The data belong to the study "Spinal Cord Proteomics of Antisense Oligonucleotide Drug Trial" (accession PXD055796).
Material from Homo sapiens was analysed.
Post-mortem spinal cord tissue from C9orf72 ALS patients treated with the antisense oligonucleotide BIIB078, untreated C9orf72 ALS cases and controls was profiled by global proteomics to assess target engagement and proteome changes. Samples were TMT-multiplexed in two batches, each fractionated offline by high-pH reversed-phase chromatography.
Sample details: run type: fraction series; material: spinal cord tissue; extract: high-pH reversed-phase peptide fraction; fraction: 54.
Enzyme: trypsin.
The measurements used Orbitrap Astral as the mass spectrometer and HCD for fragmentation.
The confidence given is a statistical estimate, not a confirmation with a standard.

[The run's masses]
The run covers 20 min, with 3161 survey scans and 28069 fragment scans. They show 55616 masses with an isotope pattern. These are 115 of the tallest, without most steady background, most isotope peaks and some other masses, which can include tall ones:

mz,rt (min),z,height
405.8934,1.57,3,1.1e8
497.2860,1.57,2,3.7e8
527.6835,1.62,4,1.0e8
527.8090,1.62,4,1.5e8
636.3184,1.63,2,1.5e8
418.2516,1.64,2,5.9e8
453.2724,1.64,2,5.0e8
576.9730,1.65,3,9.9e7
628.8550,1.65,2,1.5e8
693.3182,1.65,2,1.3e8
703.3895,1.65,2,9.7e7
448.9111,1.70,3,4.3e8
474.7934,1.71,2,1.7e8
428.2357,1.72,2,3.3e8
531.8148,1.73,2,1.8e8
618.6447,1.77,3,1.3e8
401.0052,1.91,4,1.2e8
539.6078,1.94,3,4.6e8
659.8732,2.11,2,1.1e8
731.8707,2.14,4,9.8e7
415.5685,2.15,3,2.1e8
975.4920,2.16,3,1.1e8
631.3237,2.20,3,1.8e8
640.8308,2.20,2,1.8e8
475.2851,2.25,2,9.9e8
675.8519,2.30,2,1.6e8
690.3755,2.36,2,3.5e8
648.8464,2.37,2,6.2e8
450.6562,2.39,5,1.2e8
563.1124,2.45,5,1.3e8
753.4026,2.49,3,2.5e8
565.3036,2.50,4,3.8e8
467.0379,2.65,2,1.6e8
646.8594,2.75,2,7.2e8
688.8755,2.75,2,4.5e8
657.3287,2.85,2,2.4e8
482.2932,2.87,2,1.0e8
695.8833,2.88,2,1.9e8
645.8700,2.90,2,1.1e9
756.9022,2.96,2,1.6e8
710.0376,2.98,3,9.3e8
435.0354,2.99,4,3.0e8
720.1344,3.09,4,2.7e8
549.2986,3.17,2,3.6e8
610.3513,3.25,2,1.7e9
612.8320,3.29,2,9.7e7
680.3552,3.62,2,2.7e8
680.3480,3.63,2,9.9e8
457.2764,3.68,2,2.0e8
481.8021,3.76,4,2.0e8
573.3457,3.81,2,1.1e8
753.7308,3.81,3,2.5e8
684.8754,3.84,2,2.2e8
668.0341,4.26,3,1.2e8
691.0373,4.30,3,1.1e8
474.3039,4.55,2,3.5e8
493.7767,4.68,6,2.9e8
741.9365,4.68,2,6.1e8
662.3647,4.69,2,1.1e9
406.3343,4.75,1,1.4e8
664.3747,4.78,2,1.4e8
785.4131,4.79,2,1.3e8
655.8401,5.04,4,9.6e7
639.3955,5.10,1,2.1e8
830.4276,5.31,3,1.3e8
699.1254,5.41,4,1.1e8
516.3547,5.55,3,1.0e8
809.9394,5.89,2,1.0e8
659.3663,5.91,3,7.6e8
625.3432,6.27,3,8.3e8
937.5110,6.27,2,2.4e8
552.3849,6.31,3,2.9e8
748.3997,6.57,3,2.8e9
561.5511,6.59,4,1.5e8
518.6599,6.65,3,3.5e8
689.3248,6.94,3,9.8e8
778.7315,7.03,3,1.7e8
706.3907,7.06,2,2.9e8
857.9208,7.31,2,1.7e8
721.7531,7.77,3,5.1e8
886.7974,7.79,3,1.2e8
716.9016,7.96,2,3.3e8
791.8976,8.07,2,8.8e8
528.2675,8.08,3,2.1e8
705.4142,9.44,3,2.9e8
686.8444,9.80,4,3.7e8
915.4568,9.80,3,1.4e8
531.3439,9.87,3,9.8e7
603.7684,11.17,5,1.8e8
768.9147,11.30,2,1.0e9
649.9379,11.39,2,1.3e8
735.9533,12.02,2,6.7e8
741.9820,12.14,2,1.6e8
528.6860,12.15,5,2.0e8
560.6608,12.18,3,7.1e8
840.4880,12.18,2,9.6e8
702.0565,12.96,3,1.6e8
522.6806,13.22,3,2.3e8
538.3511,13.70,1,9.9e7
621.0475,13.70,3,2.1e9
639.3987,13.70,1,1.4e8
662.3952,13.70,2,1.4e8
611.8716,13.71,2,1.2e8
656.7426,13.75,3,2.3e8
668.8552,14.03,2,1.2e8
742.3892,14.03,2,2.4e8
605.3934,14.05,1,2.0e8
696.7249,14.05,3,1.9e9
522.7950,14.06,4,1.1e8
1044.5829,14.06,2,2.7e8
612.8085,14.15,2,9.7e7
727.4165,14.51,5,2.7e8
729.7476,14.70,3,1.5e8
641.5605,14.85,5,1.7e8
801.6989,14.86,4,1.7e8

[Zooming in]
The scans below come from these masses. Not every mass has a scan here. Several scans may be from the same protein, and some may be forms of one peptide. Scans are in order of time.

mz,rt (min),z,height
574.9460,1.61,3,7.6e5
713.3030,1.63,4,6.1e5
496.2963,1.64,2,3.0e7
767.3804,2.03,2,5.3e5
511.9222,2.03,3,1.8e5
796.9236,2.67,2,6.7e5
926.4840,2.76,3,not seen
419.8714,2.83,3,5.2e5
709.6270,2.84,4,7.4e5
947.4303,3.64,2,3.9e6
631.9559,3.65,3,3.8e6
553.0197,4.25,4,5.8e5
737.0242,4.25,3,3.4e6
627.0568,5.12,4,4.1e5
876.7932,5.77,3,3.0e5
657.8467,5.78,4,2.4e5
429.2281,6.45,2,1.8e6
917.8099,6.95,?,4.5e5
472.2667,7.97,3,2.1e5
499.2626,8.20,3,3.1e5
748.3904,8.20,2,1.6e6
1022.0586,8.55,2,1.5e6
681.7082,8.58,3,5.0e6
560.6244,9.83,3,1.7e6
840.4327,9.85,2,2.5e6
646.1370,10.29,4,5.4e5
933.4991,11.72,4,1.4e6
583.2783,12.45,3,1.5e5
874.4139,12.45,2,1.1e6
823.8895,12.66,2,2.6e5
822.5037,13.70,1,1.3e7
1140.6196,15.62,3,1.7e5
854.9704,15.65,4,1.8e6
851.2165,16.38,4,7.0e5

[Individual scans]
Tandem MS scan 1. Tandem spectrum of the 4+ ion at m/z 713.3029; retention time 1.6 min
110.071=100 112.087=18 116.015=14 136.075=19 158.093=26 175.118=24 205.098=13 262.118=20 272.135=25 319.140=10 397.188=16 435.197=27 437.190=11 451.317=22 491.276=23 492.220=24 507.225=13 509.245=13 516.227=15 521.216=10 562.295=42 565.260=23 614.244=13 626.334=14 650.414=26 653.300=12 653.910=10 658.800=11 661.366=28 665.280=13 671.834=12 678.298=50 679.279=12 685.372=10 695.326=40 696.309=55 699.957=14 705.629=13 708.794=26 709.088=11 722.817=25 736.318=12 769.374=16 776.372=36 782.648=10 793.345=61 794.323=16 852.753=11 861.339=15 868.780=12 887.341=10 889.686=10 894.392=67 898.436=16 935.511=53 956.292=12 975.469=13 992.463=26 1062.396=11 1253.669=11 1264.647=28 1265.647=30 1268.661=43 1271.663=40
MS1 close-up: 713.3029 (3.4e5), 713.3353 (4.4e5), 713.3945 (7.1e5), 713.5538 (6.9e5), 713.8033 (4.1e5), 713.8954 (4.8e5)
Suggested sequence: (tmtpro)-PC(cam)VC(cam)NGHADEC(cam)NTHTGAC(cam)LGC(cam)R
Match confidence: 99%
Runners-up: nothing close
Protein: Laminin subunit beta-2 (LAMB2, P55268)
Annotation: {"110.071": "H immonium", "112.087": "R-17 immonium", "158.093": "y1-17", "175.118": "y1", "507.225": "y9-18(2+)", "516.227": "y9(2+)", "562.295": "b2", "565.260": "b7(2+)", "661.366": "b3", "665.280": "y5", "705.629": "b16(3+)", "708.794": "precursor-18(4+)", "722.817": "b10(2+)", "736.318": "y6", "782.648": "b18(3+)", "793.345": "y7", "794.323": "b11-17(2+)", "861.339": "y15(2+)", "894.392": "y8", "992.463": "b6"}

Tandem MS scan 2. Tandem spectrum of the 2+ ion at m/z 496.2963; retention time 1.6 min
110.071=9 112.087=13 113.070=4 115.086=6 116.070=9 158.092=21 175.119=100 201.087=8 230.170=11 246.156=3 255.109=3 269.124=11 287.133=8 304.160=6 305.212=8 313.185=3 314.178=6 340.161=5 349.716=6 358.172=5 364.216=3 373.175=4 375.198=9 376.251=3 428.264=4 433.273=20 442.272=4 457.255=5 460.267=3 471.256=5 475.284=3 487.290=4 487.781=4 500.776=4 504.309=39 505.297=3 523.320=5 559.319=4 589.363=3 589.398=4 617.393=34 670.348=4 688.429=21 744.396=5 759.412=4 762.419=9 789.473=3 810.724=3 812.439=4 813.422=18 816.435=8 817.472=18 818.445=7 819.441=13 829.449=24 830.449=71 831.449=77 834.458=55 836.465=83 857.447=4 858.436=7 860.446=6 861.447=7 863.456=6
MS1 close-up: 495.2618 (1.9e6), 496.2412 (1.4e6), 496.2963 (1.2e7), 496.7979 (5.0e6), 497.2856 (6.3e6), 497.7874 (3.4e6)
Suggested sequence: (tmtpro)-AGAIAER
Match confidence: 99%
Runners-up: nothing close
Protein: Laminin subunit beta-2 (LAMB2, P55268)
Annotation: {"112.087": "R-17 immonium", "158.092": "y1-17", "175.119": "y1", "287.133": "y2-17", "304.160": "y2", "305.212": "whole tag", "313.185": "internal-GAIA", "358.172": "y3-17", "375.198": "y3", "376.251": "b1", "433.273": "b2", "471.256": "y4-17", "487.290": "precursor-18(2+)", "487.781": "precursor-17(2+)", "504.309": "b3", "559.319": "y5", "589.398": "a4", "617.393": "b4", "688.429": "b5", "789.473": "a6", "817.472": "b6"}

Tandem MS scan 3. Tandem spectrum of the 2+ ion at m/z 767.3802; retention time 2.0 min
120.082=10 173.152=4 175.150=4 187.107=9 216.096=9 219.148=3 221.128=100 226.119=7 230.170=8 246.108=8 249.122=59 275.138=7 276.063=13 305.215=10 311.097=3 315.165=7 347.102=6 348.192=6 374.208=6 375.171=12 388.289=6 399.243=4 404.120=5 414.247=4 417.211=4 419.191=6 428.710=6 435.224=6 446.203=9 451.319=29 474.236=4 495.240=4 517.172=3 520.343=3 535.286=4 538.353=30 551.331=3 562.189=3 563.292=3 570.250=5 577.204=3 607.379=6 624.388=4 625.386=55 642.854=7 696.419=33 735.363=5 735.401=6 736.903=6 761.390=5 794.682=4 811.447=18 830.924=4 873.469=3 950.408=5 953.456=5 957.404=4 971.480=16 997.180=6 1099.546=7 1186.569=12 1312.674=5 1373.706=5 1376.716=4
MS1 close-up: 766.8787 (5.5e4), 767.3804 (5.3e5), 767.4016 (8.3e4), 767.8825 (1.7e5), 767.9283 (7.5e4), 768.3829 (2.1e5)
Suggested sequence: TFVSGAC(cam)DASSK(tmtpro)
Match confidence: 99%
Runners-up: nothing close
Protein: Guanine nucleotide-binding protein subunit beta-4 (GNB4, Q9HAV0)
Annotation: {"120.082": "F immonium", "187.107": "internal-VS", "216.096": "internal-SGA", "221.128": "a2", "246.108": "internal-ASS", "249.122": "b2", "276.063": "internal-C(cam)D", "305.215": "whole tag", "315.165": "internal-VSGA", "347.102": "internal-AC(cam)D", "348.192": "b3", "417.211": "b4-18", "435.224": "b4", "451.319": "y1", "474.236": "b5-18", "520.343": "y2-18", "535.286": "a6", "538.353": "y2", "563.292": "b6", "607.379": "y3-18", "625.386": "y3", "696.419": "y4", "811.447": "y5", "953.456": "y6-18", "971.480": "y6", "1099.546": "y8", "1186.569": "y9"}

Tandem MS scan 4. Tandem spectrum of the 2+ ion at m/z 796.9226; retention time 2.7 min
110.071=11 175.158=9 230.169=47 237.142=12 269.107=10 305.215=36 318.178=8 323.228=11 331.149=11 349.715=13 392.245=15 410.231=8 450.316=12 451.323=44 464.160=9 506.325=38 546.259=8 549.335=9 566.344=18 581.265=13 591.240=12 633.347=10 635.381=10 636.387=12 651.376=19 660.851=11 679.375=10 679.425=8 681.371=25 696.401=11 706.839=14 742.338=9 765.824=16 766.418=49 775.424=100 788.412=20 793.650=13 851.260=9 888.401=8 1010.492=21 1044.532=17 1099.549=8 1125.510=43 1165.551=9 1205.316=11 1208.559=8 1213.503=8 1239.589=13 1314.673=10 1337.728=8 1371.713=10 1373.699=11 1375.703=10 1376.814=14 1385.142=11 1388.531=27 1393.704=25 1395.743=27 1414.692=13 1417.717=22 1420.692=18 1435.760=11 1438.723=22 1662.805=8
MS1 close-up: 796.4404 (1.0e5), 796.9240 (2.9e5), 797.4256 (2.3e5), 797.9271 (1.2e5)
Suggested sequence: (tmtpro)-SR(cit)FTDDDK(tmtpro)
Match confidence: 90%
Runners-up: nothing close
Protein: Rho GDP-dissociation inhibitor 1 (ARHGDIA, P52565)
Annotation: {"305.215": "whole tag", "392.245": "b1", "451.323": "y1", "549.335": "b2", "566.344": "y2", "679.375": "b3-17", "681.371": "y3", "696.401": "b3", "788.412": "precursor-17(2+)", "1010.492": "b6-17", "1044.532": "y6", "1125.510": "b7-17"}

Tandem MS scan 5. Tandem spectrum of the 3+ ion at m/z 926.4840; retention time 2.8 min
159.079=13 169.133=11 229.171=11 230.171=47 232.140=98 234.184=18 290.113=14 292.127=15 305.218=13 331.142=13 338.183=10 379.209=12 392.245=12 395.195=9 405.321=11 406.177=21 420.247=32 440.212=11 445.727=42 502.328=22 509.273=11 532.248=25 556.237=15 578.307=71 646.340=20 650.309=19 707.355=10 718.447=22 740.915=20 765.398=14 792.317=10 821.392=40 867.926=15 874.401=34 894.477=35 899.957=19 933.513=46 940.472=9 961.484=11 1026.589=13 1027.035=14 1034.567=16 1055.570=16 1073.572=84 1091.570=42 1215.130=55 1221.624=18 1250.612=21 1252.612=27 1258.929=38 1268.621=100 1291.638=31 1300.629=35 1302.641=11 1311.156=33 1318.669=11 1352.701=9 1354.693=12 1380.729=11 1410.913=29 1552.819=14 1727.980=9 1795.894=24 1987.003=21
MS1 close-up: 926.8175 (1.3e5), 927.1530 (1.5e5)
Suggested sequence: (tmtpro)-SGEENPASK(tmtpro)PTPVQDVQGDGR at M+1
Match confidence: 99%
Runners-up: nothing close
Protein: Platelet-activating factor acetylhydrolase IB subunit alpha1 (PAFAH1B3, Q15102)
Annotation: {"232.140": "y2", "392.245": "b1", "440.212": "internal-PVQD", "532.248": "y5", "578.307": "b3", "707.355": "b4", "821.392": "b5", "874.401": "y8", "894.477": "y14(2+)", "1027.035": "y17-17(2+)", "1073.572": "b15(2+)", "1091.570": "y18-17(2+)", "1250.612": "y12-18", "1268.621": "y12"}

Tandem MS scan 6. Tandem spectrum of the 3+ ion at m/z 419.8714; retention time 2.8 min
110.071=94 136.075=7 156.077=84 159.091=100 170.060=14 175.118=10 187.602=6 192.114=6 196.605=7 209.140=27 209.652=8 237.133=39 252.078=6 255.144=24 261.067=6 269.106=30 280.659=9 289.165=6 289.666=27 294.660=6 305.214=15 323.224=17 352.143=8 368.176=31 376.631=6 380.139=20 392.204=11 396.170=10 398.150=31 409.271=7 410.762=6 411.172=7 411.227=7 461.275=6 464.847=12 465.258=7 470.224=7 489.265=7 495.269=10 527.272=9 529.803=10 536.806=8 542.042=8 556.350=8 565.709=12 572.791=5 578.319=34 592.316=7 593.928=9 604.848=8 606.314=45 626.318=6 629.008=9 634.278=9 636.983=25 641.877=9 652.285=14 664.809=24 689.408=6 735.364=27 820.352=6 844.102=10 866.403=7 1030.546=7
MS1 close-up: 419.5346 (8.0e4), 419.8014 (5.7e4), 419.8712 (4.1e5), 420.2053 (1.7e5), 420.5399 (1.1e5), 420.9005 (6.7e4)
Suggested sequence: (tmtpro)-DWEMHVH
Match confidence: 90%
Runners-up: nothing close
Protein: Vesicular integral-membrane protein VIP36 (LMAN2, Q12907)
Annotation: {"110.071": "H immonium", "156.077": "y1", "159.091": "W immonium", "196.605": "y3(2+)", "237.133": "y2-18", "255.144": "y2", "269.106": "internal-MH", "305.214": "whole tag", "368.176": "internal-MHV", "380.139": "internal-EMH-18", "392.204": "y3", "398.150": "internal-EMH", "606.314": "b2", "634.278": "y5-18", "652.285": "y5", "735.364": "b3", "820.352": "y6-18", "866.403": "b4"}

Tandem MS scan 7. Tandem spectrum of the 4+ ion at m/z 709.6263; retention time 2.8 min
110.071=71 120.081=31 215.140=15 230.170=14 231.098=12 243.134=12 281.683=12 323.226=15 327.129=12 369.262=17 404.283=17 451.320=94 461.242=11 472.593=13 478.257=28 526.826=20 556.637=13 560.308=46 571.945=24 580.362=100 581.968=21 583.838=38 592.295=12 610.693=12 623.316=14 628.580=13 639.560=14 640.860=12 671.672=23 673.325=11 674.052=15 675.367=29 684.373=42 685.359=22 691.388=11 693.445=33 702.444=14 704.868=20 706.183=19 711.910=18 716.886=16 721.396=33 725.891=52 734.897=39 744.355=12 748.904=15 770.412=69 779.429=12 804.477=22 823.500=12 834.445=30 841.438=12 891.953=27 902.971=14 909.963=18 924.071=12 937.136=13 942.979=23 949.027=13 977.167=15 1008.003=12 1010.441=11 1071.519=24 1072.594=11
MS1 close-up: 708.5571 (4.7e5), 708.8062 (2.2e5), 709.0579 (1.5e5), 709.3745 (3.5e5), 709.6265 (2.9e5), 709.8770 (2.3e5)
Suggested sequence: (tmtpro)-K(tmtpro)QGEDNSTAQDTEELEK(tmtpro) at M+1
Match confidence: 99%
Runners-up: nothing close
Protein: Protein LYRIC (MTDH, Q86UE4)
Annotation: {"215.140": "internal-EL-28", "231.098": "internal-TE", "243.134": "internal-EL", "369.262": "b1(2+)", "451.320": "y1", "580.362": "y2", "583.838": "b5(2+)", "640.860": "b6(2+)", "675.367": "b7-18(2+)", "684.373": "b7(2+)", "693.445": "y3", "704.868": "precursor-18(4+)", "725.891": "b8-18(2+)", "734.897": "b8(2+)", "770.412": "b9(2+)", "804.477": "y4-18", "834.445": "b10(2+)", "891.953": "b11(2+)", "1071.519": "b14(2+)"}

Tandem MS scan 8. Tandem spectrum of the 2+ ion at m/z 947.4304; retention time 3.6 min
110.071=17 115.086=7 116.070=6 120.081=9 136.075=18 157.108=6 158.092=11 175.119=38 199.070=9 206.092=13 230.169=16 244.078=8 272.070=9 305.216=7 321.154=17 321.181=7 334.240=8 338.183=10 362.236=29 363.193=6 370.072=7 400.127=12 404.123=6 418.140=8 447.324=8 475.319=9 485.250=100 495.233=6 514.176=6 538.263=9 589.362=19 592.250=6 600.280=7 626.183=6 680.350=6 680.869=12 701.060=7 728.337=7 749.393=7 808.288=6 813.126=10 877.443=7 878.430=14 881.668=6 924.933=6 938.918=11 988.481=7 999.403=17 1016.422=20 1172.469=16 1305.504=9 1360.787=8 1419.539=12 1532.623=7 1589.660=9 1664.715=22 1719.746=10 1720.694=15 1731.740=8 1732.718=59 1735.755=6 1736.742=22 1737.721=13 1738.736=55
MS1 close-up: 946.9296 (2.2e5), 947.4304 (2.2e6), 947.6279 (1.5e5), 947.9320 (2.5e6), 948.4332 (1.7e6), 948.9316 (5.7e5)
Suggested sequence: (tmtpro)-GLNC(cam)EQC(cam)QDFYR
Match confidence: 99%
Runners-up: nothing close
Protein: Laminin subunit beta-2 (LAMB2, P55268)
Annotation: {"120.081": "F immonium", "136.075": "Y immonium", "157.108": "y1-18", "158.092": "y1-17", "175.119": "y1", "305.216": "whole tag", "321.154": "y2-17", "334.240": "a1", "338.183": "y2", "362.236": "b1", "400.127": "internal-C(cam)EQ-18", "404.123": "internal-NC(cam)E", "418.140": "internal-C(cam)EQ", "447.324": "a2", "475.319": "b2", "485.250": "y3", "589.362": "b3", "600.280": "y4", "728.337": "y5", "749.393": "b4", "878.430": "b5", "938.918": "precursor-17(2+)", "988.481": "b6-18", "999.403": "y7-17", "1016.422": "y7", "1305.504": "y9", "1419.539": "y10", "1532.623": "y11", "1719.746": "b11"}

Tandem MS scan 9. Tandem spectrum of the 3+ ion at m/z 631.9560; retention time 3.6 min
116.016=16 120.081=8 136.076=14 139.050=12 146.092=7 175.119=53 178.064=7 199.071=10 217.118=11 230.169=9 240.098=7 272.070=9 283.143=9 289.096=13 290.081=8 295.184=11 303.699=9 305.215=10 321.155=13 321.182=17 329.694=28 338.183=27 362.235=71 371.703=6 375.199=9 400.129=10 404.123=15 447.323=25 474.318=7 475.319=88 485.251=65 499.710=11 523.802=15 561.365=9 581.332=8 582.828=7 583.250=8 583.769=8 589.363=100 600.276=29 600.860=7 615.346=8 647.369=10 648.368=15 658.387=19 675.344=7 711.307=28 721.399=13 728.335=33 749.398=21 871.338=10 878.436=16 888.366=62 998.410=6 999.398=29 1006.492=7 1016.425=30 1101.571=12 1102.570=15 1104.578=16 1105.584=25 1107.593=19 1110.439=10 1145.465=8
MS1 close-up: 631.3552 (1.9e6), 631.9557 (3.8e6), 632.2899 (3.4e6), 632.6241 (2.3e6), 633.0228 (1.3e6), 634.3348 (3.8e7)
The same neutral mass as scan 8, at another charge and at about the same time. The peaks in common include that scan's b4, b5, y1, y2, y3, y4, y5 and y7.
Suggested sequence: (tmtpro)-GLNC(cam)EQC(cam)QDFYR
Match confidence: 99%
Runners-up: nothing close
Protein: Laminin subunit beta-2 (LAMB2, P55268)
Annotation: {"120.081": "F immonium", "136.076": "Y immonium", "175.119": "y1", "272.070": "internal-C(cam)E-18", "289.096": "internal-QC(cam)", "290.081": "internal-C(cam)E", "305.215": "whole tag", "321.155": "y2-17", "338.183": "y2", "362.235": "b1", "404.123": "internal-NC(cam)E", "447.323": "a2", "475.319": "b2", "485.251": "y3", "499.710": "y7-18(2+)", "561.365": "a3", "583.250": "y4-17", "589.363": "b3", "600.276": "y4", "711.307": "y5-17", "721.399": "a4", "728.335": "y5", "749.398": "b4", "871.338": "y6-17", "878.436": "b5", "888.366": "y6", "998.410": "y7-18", "999.398": "y7-17", "1006.492": "b6", "1016.425": "y7", "1145.465": "y8"}

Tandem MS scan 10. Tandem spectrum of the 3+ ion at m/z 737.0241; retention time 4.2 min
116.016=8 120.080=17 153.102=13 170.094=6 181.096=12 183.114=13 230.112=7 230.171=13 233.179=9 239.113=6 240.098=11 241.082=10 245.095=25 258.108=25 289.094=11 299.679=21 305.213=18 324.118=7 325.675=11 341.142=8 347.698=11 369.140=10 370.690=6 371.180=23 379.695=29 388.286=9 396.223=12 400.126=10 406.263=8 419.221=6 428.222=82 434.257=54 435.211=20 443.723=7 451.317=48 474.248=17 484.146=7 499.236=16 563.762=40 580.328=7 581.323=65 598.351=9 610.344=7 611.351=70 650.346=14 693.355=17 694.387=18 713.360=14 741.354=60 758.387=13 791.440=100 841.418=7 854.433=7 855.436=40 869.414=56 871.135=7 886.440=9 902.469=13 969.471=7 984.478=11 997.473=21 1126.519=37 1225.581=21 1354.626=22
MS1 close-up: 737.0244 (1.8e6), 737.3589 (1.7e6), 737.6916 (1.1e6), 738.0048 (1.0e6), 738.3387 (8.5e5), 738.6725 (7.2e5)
Suggested sequence: (tmtpro)-EFC(cam)QQEVEPM(ox)C(cam)K(tmtpro)
Match confidence: 99%
Runners-up: nothing close
Protein: Ubiquitin thioesterase OTUB1 (OTUB1, Q96FW1)
Annotation: {"120.080": "F immonium", "230.112": "internal-QE-28", "240.098": "internal-QE-18", "245.095": "internal-PM(ox)", "258.108": "internal-QE", "289.094": "internal-C(cam)Q", "305.213": "whole tag", "347.698": "y3-64(2+)", "371.180": "y3-17(2+)", "379.695": "y3(2+)", "396.223": "y4-64(2+)", "406.263": "a1", "428.222": "y4(2+)", "434.257": "b1", "451.317": "y1", "581.323": "b2", "611.351": "y2", "694.387": "y3-64", "713.360": "a3", "741.354": "b3", "758.387": "y3", "791.440": "y4-64", "841.418": "a4", "855.436": "y4", "869.414": "b4", "969.471": "a5", "984.478": "y5", "997.473": "b5", "1126.519": "b6", "1225.581": "b7", "1354.626": "b8"}

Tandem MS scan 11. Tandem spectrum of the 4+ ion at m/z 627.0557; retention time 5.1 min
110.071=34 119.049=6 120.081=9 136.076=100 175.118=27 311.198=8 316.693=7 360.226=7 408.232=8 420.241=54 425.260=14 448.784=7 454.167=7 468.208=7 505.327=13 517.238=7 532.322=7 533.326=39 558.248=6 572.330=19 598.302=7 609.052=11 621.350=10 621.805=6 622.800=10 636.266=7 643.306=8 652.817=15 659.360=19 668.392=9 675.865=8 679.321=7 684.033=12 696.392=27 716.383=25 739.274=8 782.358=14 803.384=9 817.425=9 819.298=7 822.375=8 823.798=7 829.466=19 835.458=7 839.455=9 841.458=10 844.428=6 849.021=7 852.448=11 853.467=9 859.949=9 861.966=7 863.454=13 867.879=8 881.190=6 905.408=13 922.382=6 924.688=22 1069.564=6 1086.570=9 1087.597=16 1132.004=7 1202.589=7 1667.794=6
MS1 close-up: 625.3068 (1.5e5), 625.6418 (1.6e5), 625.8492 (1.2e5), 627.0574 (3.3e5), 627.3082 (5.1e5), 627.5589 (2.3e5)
Suggested sequence: (tmtpro)-DLYNQDDNHQELGSFHIR
Match confidence: 99%
Runners-up: nothing close
Protein: Vacuolar protein sorting-associated protein 16 homolog (VPS16, Q9H269)
Annotation: {"110.071": "H immonium", "120.081": "F immonium", "136.076": "Y immonium", "175.118": "y1", "408.232": "y3-17", "420.241": "b1", "425.260": "y3", "505.327": "a2", "533.326": "b2", "572.330": "y4", "622.800": "precursor-17(4+)", "659.360": "y5", "668.392": "a3", "696.392": "b3", "716.383": "y6", "829.466": "y7", "905.408": "y15(2+)", "1086.570": "y9"}

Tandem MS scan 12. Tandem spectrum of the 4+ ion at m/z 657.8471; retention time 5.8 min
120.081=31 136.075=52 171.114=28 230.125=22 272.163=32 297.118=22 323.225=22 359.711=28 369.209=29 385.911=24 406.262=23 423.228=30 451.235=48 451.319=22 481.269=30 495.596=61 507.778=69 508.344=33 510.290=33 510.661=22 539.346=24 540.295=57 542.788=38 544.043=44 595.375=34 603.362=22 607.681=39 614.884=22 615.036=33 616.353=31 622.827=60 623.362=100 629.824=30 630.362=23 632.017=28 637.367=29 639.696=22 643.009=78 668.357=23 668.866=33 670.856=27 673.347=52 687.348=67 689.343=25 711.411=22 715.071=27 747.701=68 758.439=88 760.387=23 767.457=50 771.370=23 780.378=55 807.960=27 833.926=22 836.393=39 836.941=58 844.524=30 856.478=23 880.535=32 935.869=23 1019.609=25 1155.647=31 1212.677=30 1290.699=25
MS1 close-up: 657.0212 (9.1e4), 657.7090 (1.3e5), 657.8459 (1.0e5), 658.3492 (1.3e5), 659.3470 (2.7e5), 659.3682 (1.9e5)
Suggested sequence: (tmtpro)-THSVN(deam)GITEEADPTIYSGK(tmtpro)
Match confidence: 95%
Runners-up: nothing close
Protein: Cold shock domain-containing protein E1 (CSDE1, O75534)
Annotation: {"136.075": "Y immonium", "272.163": "b2(2+)", "406.262": "b1", "451.235": "b6(2+)", "451.319": "y1", "507.778": "b7(2+)", "508.344": "y2", "595.375": "y3", "622.827": "b9(2+)", "630.362": "b3", "687.348": "b10(2+)", "711.411": "b4-18", "758.439": "y4", "771.370": "b12-18(2+)", "780.378": "b12(2+)"}

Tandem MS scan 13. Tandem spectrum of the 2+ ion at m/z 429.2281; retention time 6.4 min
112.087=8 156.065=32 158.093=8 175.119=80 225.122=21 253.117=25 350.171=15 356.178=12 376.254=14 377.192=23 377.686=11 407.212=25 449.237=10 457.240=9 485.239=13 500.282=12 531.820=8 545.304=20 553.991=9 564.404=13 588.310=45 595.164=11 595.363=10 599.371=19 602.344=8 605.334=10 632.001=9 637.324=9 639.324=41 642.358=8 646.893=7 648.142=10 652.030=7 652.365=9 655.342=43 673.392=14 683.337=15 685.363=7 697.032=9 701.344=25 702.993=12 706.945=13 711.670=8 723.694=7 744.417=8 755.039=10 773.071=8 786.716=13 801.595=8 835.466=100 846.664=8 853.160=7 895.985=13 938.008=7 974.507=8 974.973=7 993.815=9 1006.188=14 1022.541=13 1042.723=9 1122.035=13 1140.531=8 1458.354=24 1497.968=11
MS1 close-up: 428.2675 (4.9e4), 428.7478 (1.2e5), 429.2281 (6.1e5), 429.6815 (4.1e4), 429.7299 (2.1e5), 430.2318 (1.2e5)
Suggested sequence: no confident match

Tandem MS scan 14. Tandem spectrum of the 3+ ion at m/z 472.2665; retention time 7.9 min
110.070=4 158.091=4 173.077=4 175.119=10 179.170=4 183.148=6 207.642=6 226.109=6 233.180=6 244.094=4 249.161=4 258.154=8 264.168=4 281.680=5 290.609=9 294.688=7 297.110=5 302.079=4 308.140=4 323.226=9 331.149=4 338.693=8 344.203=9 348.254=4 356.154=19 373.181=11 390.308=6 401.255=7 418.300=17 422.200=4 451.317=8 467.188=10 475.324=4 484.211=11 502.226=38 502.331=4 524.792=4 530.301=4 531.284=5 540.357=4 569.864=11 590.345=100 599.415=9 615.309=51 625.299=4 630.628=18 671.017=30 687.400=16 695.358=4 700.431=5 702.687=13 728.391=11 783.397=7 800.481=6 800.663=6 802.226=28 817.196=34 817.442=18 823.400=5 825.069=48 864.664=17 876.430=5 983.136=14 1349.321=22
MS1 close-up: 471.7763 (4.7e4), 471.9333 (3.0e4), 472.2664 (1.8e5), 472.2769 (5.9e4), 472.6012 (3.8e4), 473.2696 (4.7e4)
Suggested sequence: (tmtpro)-IGDPLLEDT(-h2o)R
Match confidence: 80%
Runners-up: (tmtpro)-IGDPLLED(-h2o)TR 10%
Protein: 4-trimethylaminobutyraldehyde dehydrogenase (ALDH9A1, P49189)
Annotation (first sequence): {"158.091": "y1-17", "175.119": "y1", "258.154": "y2", "356.154": "y3-17", "373.181": "y3", "390.308": "a1", "418.300": "b1", "475.324": "b2", "484.211": "y4-18", "502.226": "y4", "590.345": "b3", "615.309": "y5", "687.400": "b4", "728.391": "y6", "800.481": "b5"}

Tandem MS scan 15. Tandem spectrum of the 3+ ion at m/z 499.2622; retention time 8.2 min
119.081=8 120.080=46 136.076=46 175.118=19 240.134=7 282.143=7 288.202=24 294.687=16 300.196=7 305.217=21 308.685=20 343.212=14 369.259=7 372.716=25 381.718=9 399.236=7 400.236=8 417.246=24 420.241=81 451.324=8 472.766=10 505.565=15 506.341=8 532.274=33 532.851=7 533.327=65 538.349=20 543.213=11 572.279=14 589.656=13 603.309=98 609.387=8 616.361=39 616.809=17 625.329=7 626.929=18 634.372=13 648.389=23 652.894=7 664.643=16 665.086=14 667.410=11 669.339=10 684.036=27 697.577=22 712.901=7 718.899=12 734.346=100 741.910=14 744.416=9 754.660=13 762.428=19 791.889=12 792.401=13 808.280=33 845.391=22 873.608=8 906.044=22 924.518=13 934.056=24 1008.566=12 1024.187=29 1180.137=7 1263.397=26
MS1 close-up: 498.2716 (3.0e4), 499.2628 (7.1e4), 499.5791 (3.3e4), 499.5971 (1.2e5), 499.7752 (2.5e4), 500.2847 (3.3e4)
Suggested sequence: (tmtpro)-DLTQMADELR
Match confidence: 99%
Runners-up: nothing close
Protein: N-alpha-acetyltransferase 10 (NAA10, P41227)
Annotation: {"175.118": "y1", "288.202": "y2", "399.236": "y3-18", "417.246": "y3", "420.241": "b1", "532.274": "y4", "533.327": "b2", "603.309": "y5", "616.361": "b3-18", "634.372": "b3", "734.346": "y6", "744.416": "b4-18", "762.428": "b4", "845.391": "y7-17"}

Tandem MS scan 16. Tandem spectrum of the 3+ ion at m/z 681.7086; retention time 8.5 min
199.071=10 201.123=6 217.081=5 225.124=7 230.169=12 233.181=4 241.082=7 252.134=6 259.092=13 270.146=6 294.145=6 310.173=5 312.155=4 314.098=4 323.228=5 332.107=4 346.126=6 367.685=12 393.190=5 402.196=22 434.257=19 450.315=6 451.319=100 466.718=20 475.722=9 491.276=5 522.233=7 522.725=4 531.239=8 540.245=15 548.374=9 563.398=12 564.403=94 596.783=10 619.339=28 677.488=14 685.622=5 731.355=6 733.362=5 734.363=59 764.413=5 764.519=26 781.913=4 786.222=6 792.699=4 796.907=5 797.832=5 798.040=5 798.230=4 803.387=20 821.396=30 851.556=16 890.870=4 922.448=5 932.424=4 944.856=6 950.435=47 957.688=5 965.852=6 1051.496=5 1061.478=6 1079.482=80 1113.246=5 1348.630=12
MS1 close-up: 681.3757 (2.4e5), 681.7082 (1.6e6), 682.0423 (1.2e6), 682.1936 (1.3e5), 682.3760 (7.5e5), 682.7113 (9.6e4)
Suggested sequence: (tmtpro)-EGQDSEELSSLIK(tmtpro)
Match confidence: 99%
Runners-up: nothing close
Protein: Hormone-sensitive lipase (LIPE, Q05469)
Annotation: {"199.071": "internal-SE-18", "201.123": "internal-LS", "217.081": "internal-SE", "241.082": "internal-EE-18", "259.092": "internal-EE", "314.098": "internal-DSE-18", "332.107": "internal-DSE", "346.126": "internal-SEE", "434.257": "b1", "451.319": "y1", "491.276": "b2", "564.403": "y2", "619.339": "b3", "677.488": "y3", "734.363": "b4", "764.519": "y4", "803.387": "b5-18", "821.396": "b5", "851.556": "y5", "922.448": "a6", "932.424": "b6-18", "950.435": "b6", "1061.478": "b7-18", "1079.482": "b7", "1348.630": "b10-18"}

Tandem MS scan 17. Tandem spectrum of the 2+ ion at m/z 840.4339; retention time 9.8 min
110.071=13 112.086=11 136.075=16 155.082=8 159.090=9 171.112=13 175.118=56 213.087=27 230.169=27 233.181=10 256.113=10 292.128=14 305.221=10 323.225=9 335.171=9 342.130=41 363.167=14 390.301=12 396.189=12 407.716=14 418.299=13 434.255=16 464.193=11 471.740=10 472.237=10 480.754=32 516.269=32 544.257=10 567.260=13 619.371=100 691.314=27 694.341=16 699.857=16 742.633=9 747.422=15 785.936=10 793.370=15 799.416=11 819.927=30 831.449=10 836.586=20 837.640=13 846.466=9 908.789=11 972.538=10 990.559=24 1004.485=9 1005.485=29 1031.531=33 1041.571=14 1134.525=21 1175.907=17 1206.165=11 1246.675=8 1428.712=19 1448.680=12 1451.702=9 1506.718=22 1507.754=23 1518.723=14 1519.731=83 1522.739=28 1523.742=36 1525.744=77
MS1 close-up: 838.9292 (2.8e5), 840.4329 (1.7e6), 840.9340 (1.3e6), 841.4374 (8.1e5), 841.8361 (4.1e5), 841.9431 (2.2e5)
Suggested sequence: (tmtpro)-LEEALENLC(cam)ER
Match confidence: 90%
Runners-up: nothing close
Protein: Protein canopy homolog 4 (CNPY4, Q8N129)
Annotation: {"112.086": "R-17 immonium", "175.118": "y1", "390.301": "a1", "418.299": "b1", "464.193": "y3", "691.314": "y5", "747.422": "b4", "1004.485": "y8"}

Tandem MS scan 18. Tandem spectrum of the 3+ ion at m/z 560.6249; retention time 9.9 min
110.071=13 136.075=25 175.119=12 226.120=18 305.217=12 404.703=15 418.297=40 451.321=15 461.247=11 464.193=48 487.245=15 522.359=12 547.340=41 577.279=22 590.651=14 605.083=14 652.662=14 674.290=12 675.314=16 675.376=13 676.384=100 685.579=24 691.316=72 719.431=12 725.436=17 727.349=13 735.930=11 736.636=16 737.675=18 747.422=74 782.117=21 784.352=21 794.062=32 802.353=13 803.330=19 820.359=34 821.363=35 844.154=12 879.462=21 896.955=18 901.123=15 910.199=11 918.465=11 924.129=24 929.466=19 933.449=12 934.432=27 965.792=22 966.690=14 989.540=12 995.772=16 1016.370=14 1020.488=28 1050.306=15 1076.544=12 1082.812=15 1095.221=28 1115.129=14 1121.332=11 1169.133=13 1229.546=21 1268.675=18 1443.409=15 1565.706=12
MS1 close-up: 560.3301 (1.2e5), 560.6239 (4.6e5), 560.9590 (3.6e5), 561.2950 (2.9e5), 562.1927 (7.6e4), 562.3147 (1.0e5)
Same neutral mass as scan 17, in a different charge state and at about the same time. Shared peaks include scan 17's b1, b4, y1, y3 and y5.
Suggested sequence: (tmtpro)-LEEALENLC(cam)ER
Match confidence: 99%
Runners-up: nothing close
Protein: Protein canopy homolog 4 (CNPY4, Q8N129)
Annotation: {"175.119": "y1", "305.217": "whole tag", "418.297": "b1", "464.193": "y3", "547.340": "b2", "577.279": "y4", "674.290": "y5-17", "676.384": "b3", "691.316": "y5", "719.431": "a4", "747.422": "b4", "802.353": "y6-18", "803.330": "y6-17", "820.359": "y6", "821.363": "y6 iso1", "933.449": "y7", "989.540": "b6"}

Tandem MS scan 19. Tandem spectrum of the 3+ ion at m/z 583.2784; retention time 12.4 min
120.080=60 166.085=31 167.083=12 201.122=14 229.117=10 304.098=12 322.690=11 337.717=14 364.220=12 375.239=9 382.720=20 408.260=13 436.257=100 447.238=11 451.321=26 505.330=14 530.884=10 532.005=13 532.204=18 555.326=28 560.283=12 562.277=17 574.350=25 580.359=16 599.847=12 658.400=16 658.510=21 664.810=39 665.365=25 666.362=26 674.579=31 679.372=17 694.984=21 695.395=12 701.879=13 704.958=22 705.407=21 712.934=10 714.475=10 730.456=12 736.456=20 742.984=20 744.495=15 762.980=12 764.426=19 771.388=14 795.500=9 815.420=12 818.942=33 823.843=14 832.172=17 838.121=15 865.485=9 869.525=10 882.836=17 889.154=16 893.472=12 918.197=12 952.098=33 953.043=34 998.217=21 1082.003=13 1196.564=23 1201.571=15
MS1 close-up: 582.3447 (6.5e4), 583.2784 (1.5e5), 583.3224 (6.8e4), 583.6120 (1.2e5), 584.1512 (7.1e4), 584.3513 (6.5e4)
Suggested sequence: (tmtpro)-TVC(cam)VEMGDVESAF
Match confidence: 90%
Runners-up: nothing close
Protein: 4-trimethylaminobutyraldehyde dehydrogenase (ALDH9A1, P49189)
Annotation: {"120.080": "F immonium", "166.085": "y1", "505.330": "b2", "665.365": "b3", "764.426": "b4", "893.472": "b5", "1196.564": "b8"}

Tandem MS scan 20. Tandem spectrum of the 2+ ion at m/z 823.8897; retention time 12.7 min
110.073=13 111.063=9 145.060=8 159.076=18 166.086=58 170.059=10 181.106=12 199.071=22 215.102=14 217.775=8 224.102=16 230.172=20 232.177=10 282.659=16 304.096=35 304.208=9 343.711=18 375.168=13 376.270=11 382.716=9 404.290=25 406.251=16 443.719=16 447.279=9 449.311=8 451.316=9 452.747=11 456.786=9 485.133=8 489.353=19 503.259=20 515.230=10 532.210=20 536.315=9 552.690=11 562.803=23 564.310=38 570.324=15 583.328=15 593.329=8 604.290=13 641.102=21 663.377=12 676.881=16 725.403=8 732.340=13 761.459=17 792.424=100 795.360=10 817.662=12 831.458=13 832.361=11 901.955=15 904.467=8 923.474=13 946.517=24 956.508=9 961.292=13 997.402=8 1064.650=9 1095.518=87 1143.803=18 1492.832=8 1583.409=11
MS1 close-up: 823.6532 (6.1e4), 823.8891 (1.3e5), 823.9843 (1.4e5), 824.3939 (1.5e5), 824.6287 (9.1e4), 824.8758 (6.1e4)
Compared with scan 19, the neutral mass is about 101.05 Da lighter. Recurring here: that scan's y1. Moved by the same mass: scan 19's b2 to 404.290 (b1 here), b3 to 564.310 (b2 here), b4 to 663.377 (b3 here), b5 to 792.424 (b4 here), b8 to 1095.518 (b7 here).
Suggested sequence: (tmtpro)-VC(cam)VEMGDVESAF
Match confidence: 99%
Runners-up: nothing close
Protein: 4-trimethylaminobutyraldehyde dehydrogenase (ALDH9A1, P49189)
Annotation: {"166.086": "y1", "304.096": "internal-MGD", "404.290": "b1", "536.315": "a2", "564.310": "b2", "663.377": "b3", "792.424": "b4", "923.474": "b5", "1095.518": "b7"}

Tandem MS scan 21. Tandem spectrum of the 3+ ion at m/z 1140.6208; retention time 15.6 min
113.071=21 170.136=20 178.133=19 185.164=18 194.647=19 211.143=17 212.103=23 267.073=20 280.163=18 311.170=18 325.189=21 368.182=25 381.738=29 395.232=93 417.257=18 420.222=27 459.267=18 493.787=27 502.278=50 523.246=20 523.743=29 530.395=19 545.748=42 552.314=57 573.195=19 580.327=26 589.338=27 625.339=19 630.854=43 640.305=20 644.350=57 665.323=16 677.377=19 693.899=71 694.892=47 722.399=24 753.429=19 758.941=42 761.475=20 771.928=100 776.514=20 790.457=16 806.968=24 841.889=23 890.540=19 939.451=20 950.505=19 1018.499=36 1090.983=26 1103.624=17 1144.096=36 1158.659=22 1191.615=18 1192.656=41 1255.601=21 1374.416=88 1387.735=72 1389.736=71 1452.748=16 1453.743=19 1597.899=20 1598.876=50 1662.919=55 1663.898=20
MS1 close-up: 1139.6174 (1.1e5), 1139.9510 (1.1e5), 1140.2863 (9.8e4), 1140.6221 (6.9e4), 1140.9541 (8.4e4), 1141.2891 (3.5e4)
Suggested sequence: (tmtpro)-YAHLVDVGQVGVNVPIPVPLPM(ox)FSFTGSR at M+3
Match confidence: 70%
Runners-up: (tmtpro)-YAHLVDVGQVGVNVPIPVPLP(ox)MFSFTGSR at M+3 5%
Protein: Methylmalonate-semialdehyde/malonate-semialdehyde dehydrogenase [acylating], mitochondrial (ALDH6A1, Q02252), if the peptide is right
Annotation (first sequence): {"311.170": "internal-NVP", "395.232": "b4(2+)", "420.222": "y4", "502.278": "b6(2+)", "523.246": "y9(2+)", "523.743": "y9(2+) iso1", "580.327": "b8(2+)", "644.350": "b9(2+)", "693.899": "b10(2+)", "722.399": "b11(2+)", "771.928": "b12(2+)", "1191.615": "y11-64", "1255.601": "y11", "1387.735": "y13-64"}

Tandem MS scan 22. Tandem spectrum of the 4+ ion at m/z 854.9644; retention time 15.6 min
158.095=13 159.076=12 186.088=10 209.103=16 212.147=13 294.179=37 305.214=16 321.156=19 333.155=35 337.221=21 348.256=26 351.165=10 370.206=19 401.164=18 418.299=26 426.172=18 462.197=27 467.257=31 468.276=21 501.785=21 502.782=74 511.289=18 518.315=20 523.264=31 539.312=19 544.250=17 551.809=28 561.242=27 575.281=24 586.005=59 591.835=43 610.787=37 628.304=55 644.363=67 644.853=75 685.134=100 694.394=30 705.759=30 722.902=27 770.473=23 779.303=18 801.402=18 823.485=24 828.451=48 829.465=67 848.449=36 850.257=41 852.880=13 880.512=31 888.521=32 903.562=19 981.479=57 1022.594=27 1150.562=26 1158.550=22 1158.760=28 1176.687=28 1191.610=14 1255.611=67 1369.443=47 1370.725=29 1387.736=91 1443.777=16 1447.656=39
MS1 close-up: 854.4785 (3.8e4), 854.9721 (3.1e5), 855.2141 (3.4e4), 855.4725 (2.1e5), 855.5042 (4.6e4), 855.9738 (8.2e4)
Suggested sequence: (tmtpro)-YAHLVDVGQVGVNVPIPVPLPM(ox)FSFTGSR
Match confidence: 90%
Runners-up: nothing close
Protein: Methylmalonate-semialdehyde/malonate-semialdehyde dehydrogenase [acylating], mitochondrial (ALDH6A1, Q02252)
Annotation: {"158.095": "y1-17", "305.214": "whole tag", "468.276": "b1", "539.312": "b2", "551.809": "b7(2+)", "628.304": "y11(2+)", "644.363": "b9(2+)", "801.402": "y7", "888.521": "b5", "981.479": "y9-64", "1158.550": "y10", "1191.610": "y11-64", "1255.611": "y11", "1387.736": "y13-64", "1443.777": "b11"}

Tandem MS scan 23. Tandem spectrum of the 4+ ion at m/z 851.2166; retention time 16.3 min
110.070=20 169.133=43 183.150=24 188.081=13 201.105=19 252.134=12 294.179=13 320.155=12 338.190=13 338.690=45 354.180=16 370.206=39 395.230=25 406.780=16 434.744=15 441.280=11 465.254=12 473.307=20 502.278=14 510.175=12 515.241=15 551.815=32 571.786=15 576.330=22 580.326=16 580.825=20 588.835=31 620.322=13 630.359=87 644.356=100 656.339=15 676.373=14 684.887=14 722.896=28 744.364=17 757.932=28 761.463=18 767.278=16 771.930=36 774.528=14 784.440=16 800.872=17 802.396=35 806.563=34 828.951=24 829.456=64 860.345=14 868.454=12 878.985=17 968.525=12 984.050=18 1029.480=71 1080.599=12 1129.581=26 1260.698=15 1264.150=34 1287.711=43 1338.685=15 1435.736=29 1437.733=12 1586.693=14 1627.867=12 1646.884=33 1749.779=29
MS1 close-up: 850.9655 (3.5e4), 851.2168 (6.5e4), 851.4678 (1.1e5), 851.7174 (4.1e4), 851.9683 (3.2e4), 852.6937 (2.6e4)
Suggested sequence: (tmtpro)-YAHLVDVGQVGVNVPIPVPLPMFSFTGSR at M+1
Match confidence: 85%
Runners-up: (tmtpro)-YAHLVDVGQVGVN(deam)VPIPVPLPMFSFTGSR 5%
Protein: Methylmalonate-semialdehyde/malonate-semialdehyde dehydrogenase [acylating], mitochondrial (ALDH6A1, Q02252)
Annotation (first sequence): {"110.070": "H immonium", "294.179": "internal-PVP", "338.690": "b3(2+)", "370.206": "internal-VGVN", "395.230": "b4(2+)", "502.278": "b6(2+)", "515.241": "y9(2+)", "551.815": "b7(2+)", "571.786": "y10(2+)", "580.326": "b8(2+)", "580.825": "b8(2+) iso1", "620.322": "y11(2+)", "644.356": "b9(2+)", "676.373": "b3", "684.887": "b10-18(2+)", "771.930": "b12(2+)", "828.951": "b13(2+)", "829.456": "b13(2+) iso1", "1029.480": "y9", "1287.711": "b9", "1338.685": "y12", "1435.736": "y13", "1627.867": "y15-18"}

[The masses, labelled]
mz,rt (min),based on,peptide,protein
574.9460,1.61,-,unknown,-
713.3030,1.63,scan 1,(tmtpro)-PC(cam)VC(cam)NGHADEC(cam)NTHTGAC(cam)LGC(cam)R,LAMB2
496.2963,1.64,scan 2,(tmtpro)-AGAIAER,LAMB2
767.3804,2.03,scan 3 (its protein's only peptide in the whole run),TFVSGAC(cam)DASSK(tmtpro),GNB4 (rests on one peptide)
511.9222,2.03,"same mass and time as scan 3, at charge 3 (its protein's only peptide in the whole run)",TFVSGAC(cam)DASSK(tmtpro),GNB4 (rests on one peptide)
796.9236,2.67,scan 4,(tmtpro)-SR(cit)FTDDDK(tmtpro),ARHGDIA
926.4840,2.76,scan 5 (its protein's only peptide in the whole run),(tmtpro)-SGEENPASK(tmtpro)PTPVQDVQGDGR at M+1,PAFAH1B3 (rests on one peptide)
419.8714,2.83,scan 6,(tmtpro)-DWEMHVH,LMAN2
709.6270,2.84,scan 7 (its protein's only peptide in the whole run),(tmtpro)-K(tmtpro)QGEDNSTAQDTEELEK(tmtpro) at M+1,MTDH (rests on one peptide)
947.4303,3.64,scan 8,(tmtpro)-GLNC(cam)EQC(cam)QDFYR,LAMB2
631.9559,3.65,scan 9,(tmtpro)-GLNC(cam)EQC(cam)QDFYR,LAMB2
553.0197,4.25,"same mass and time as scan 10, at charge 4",(tmtpro)-EFC(cam)QQEVEPM(ox)C(cam)K(tmtpro),OTUB1
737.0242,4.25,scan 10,(tmtpro)-EFC(cam)QQEVEPM(ox)C(cam)K(tmtpro),OTUB1
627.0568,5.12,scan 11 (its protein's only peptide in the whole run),(tmtpro)-DLYNQDDNHQELGSFHIR,VPS16 (rests on one peptide)
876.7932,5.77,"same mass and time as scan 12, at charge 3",(tmtpro)-THSVN(deam)GITEEADPTIYSGK(tmtpro),CSDE1
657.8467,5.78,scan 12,(tmtpro)-THSVN(deam)GITEEADPTIYSGK(tmtpro),CSDE1
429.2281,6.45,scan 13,unknown,-
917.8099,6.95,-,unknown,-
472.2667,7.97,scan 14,(tmtpro)-IGDPLLEDT(-h2o)R (site uncertain),ALDH9A1
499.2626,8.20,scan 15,(tmtpro)-DLTQMADELR,NAA10
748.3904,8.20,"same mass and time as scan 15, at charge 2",(tmtpro)-DLTQMADELR,NAA10
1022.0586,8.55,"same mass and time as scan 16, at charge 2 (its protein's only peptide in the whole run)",(tmtpro)-EGQDSEELSSLIK(tmtpro),LIPE (rests on one peptide)
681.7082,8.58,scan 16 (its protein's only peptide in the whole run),(tmtpro)-EGQDSEELSSLIK(tmtpro),LIPE (rests on one peptide)
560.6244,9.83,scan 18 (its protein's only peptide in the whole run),(tmtpro)-LEEALENLC(cam)ER,CNPY4 (rests on one peptide)
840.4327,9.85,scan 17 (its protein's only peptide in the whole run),(tmtpro)-LEEALENLC(cam)ER,CNPY4 (rests on one peptide)
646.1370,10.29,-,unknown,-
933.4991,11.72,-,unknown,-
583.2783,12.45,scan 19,(tmtpro)-TVC(cam)VEMGDVESAF,ALDH9A1
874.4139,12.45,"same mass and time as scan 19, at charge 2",(tmtpro)-TVC(cam)VEMGDVESAF,ALDH9A1
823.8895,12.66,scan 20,(tmtpro)-VC(cam)VEMGDVESAF,ALDH9A1
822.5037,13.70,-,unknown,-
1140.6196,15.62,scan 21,(tmtpro)-YAHLVDVGQVGVNVPIPVPLPM(ox)FSFTGSR at M+3 (uncertain),"ALDH6A1, if the peptide is right"
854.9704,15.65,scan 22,(tmtpro)-YAHLVDVGQVGVNVPIPVPLPM(ox)FSFTGSR,ALDH6A1
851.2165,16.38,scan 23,(tmtpro)-YAHLVDVGQVGVNVPIPVPLPMFSFTGSR at M+1,ALDH6A1

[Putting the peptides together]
- Scans 1, 2, 8 and 9: 3 peptides of Laminin subunit beta-2 (LAMB2, P55268). These scans cover residues 318-329, 876-897 and 1556-1562 of its 1798 residues.
- Scans 14, 19 and 20: 3 peptides of 4-trimethylaminobutyraldehyde dehydrogenase (ALDH9A1, P49189). These scans cover residues 317-326 and 482-494 of its 494 residues.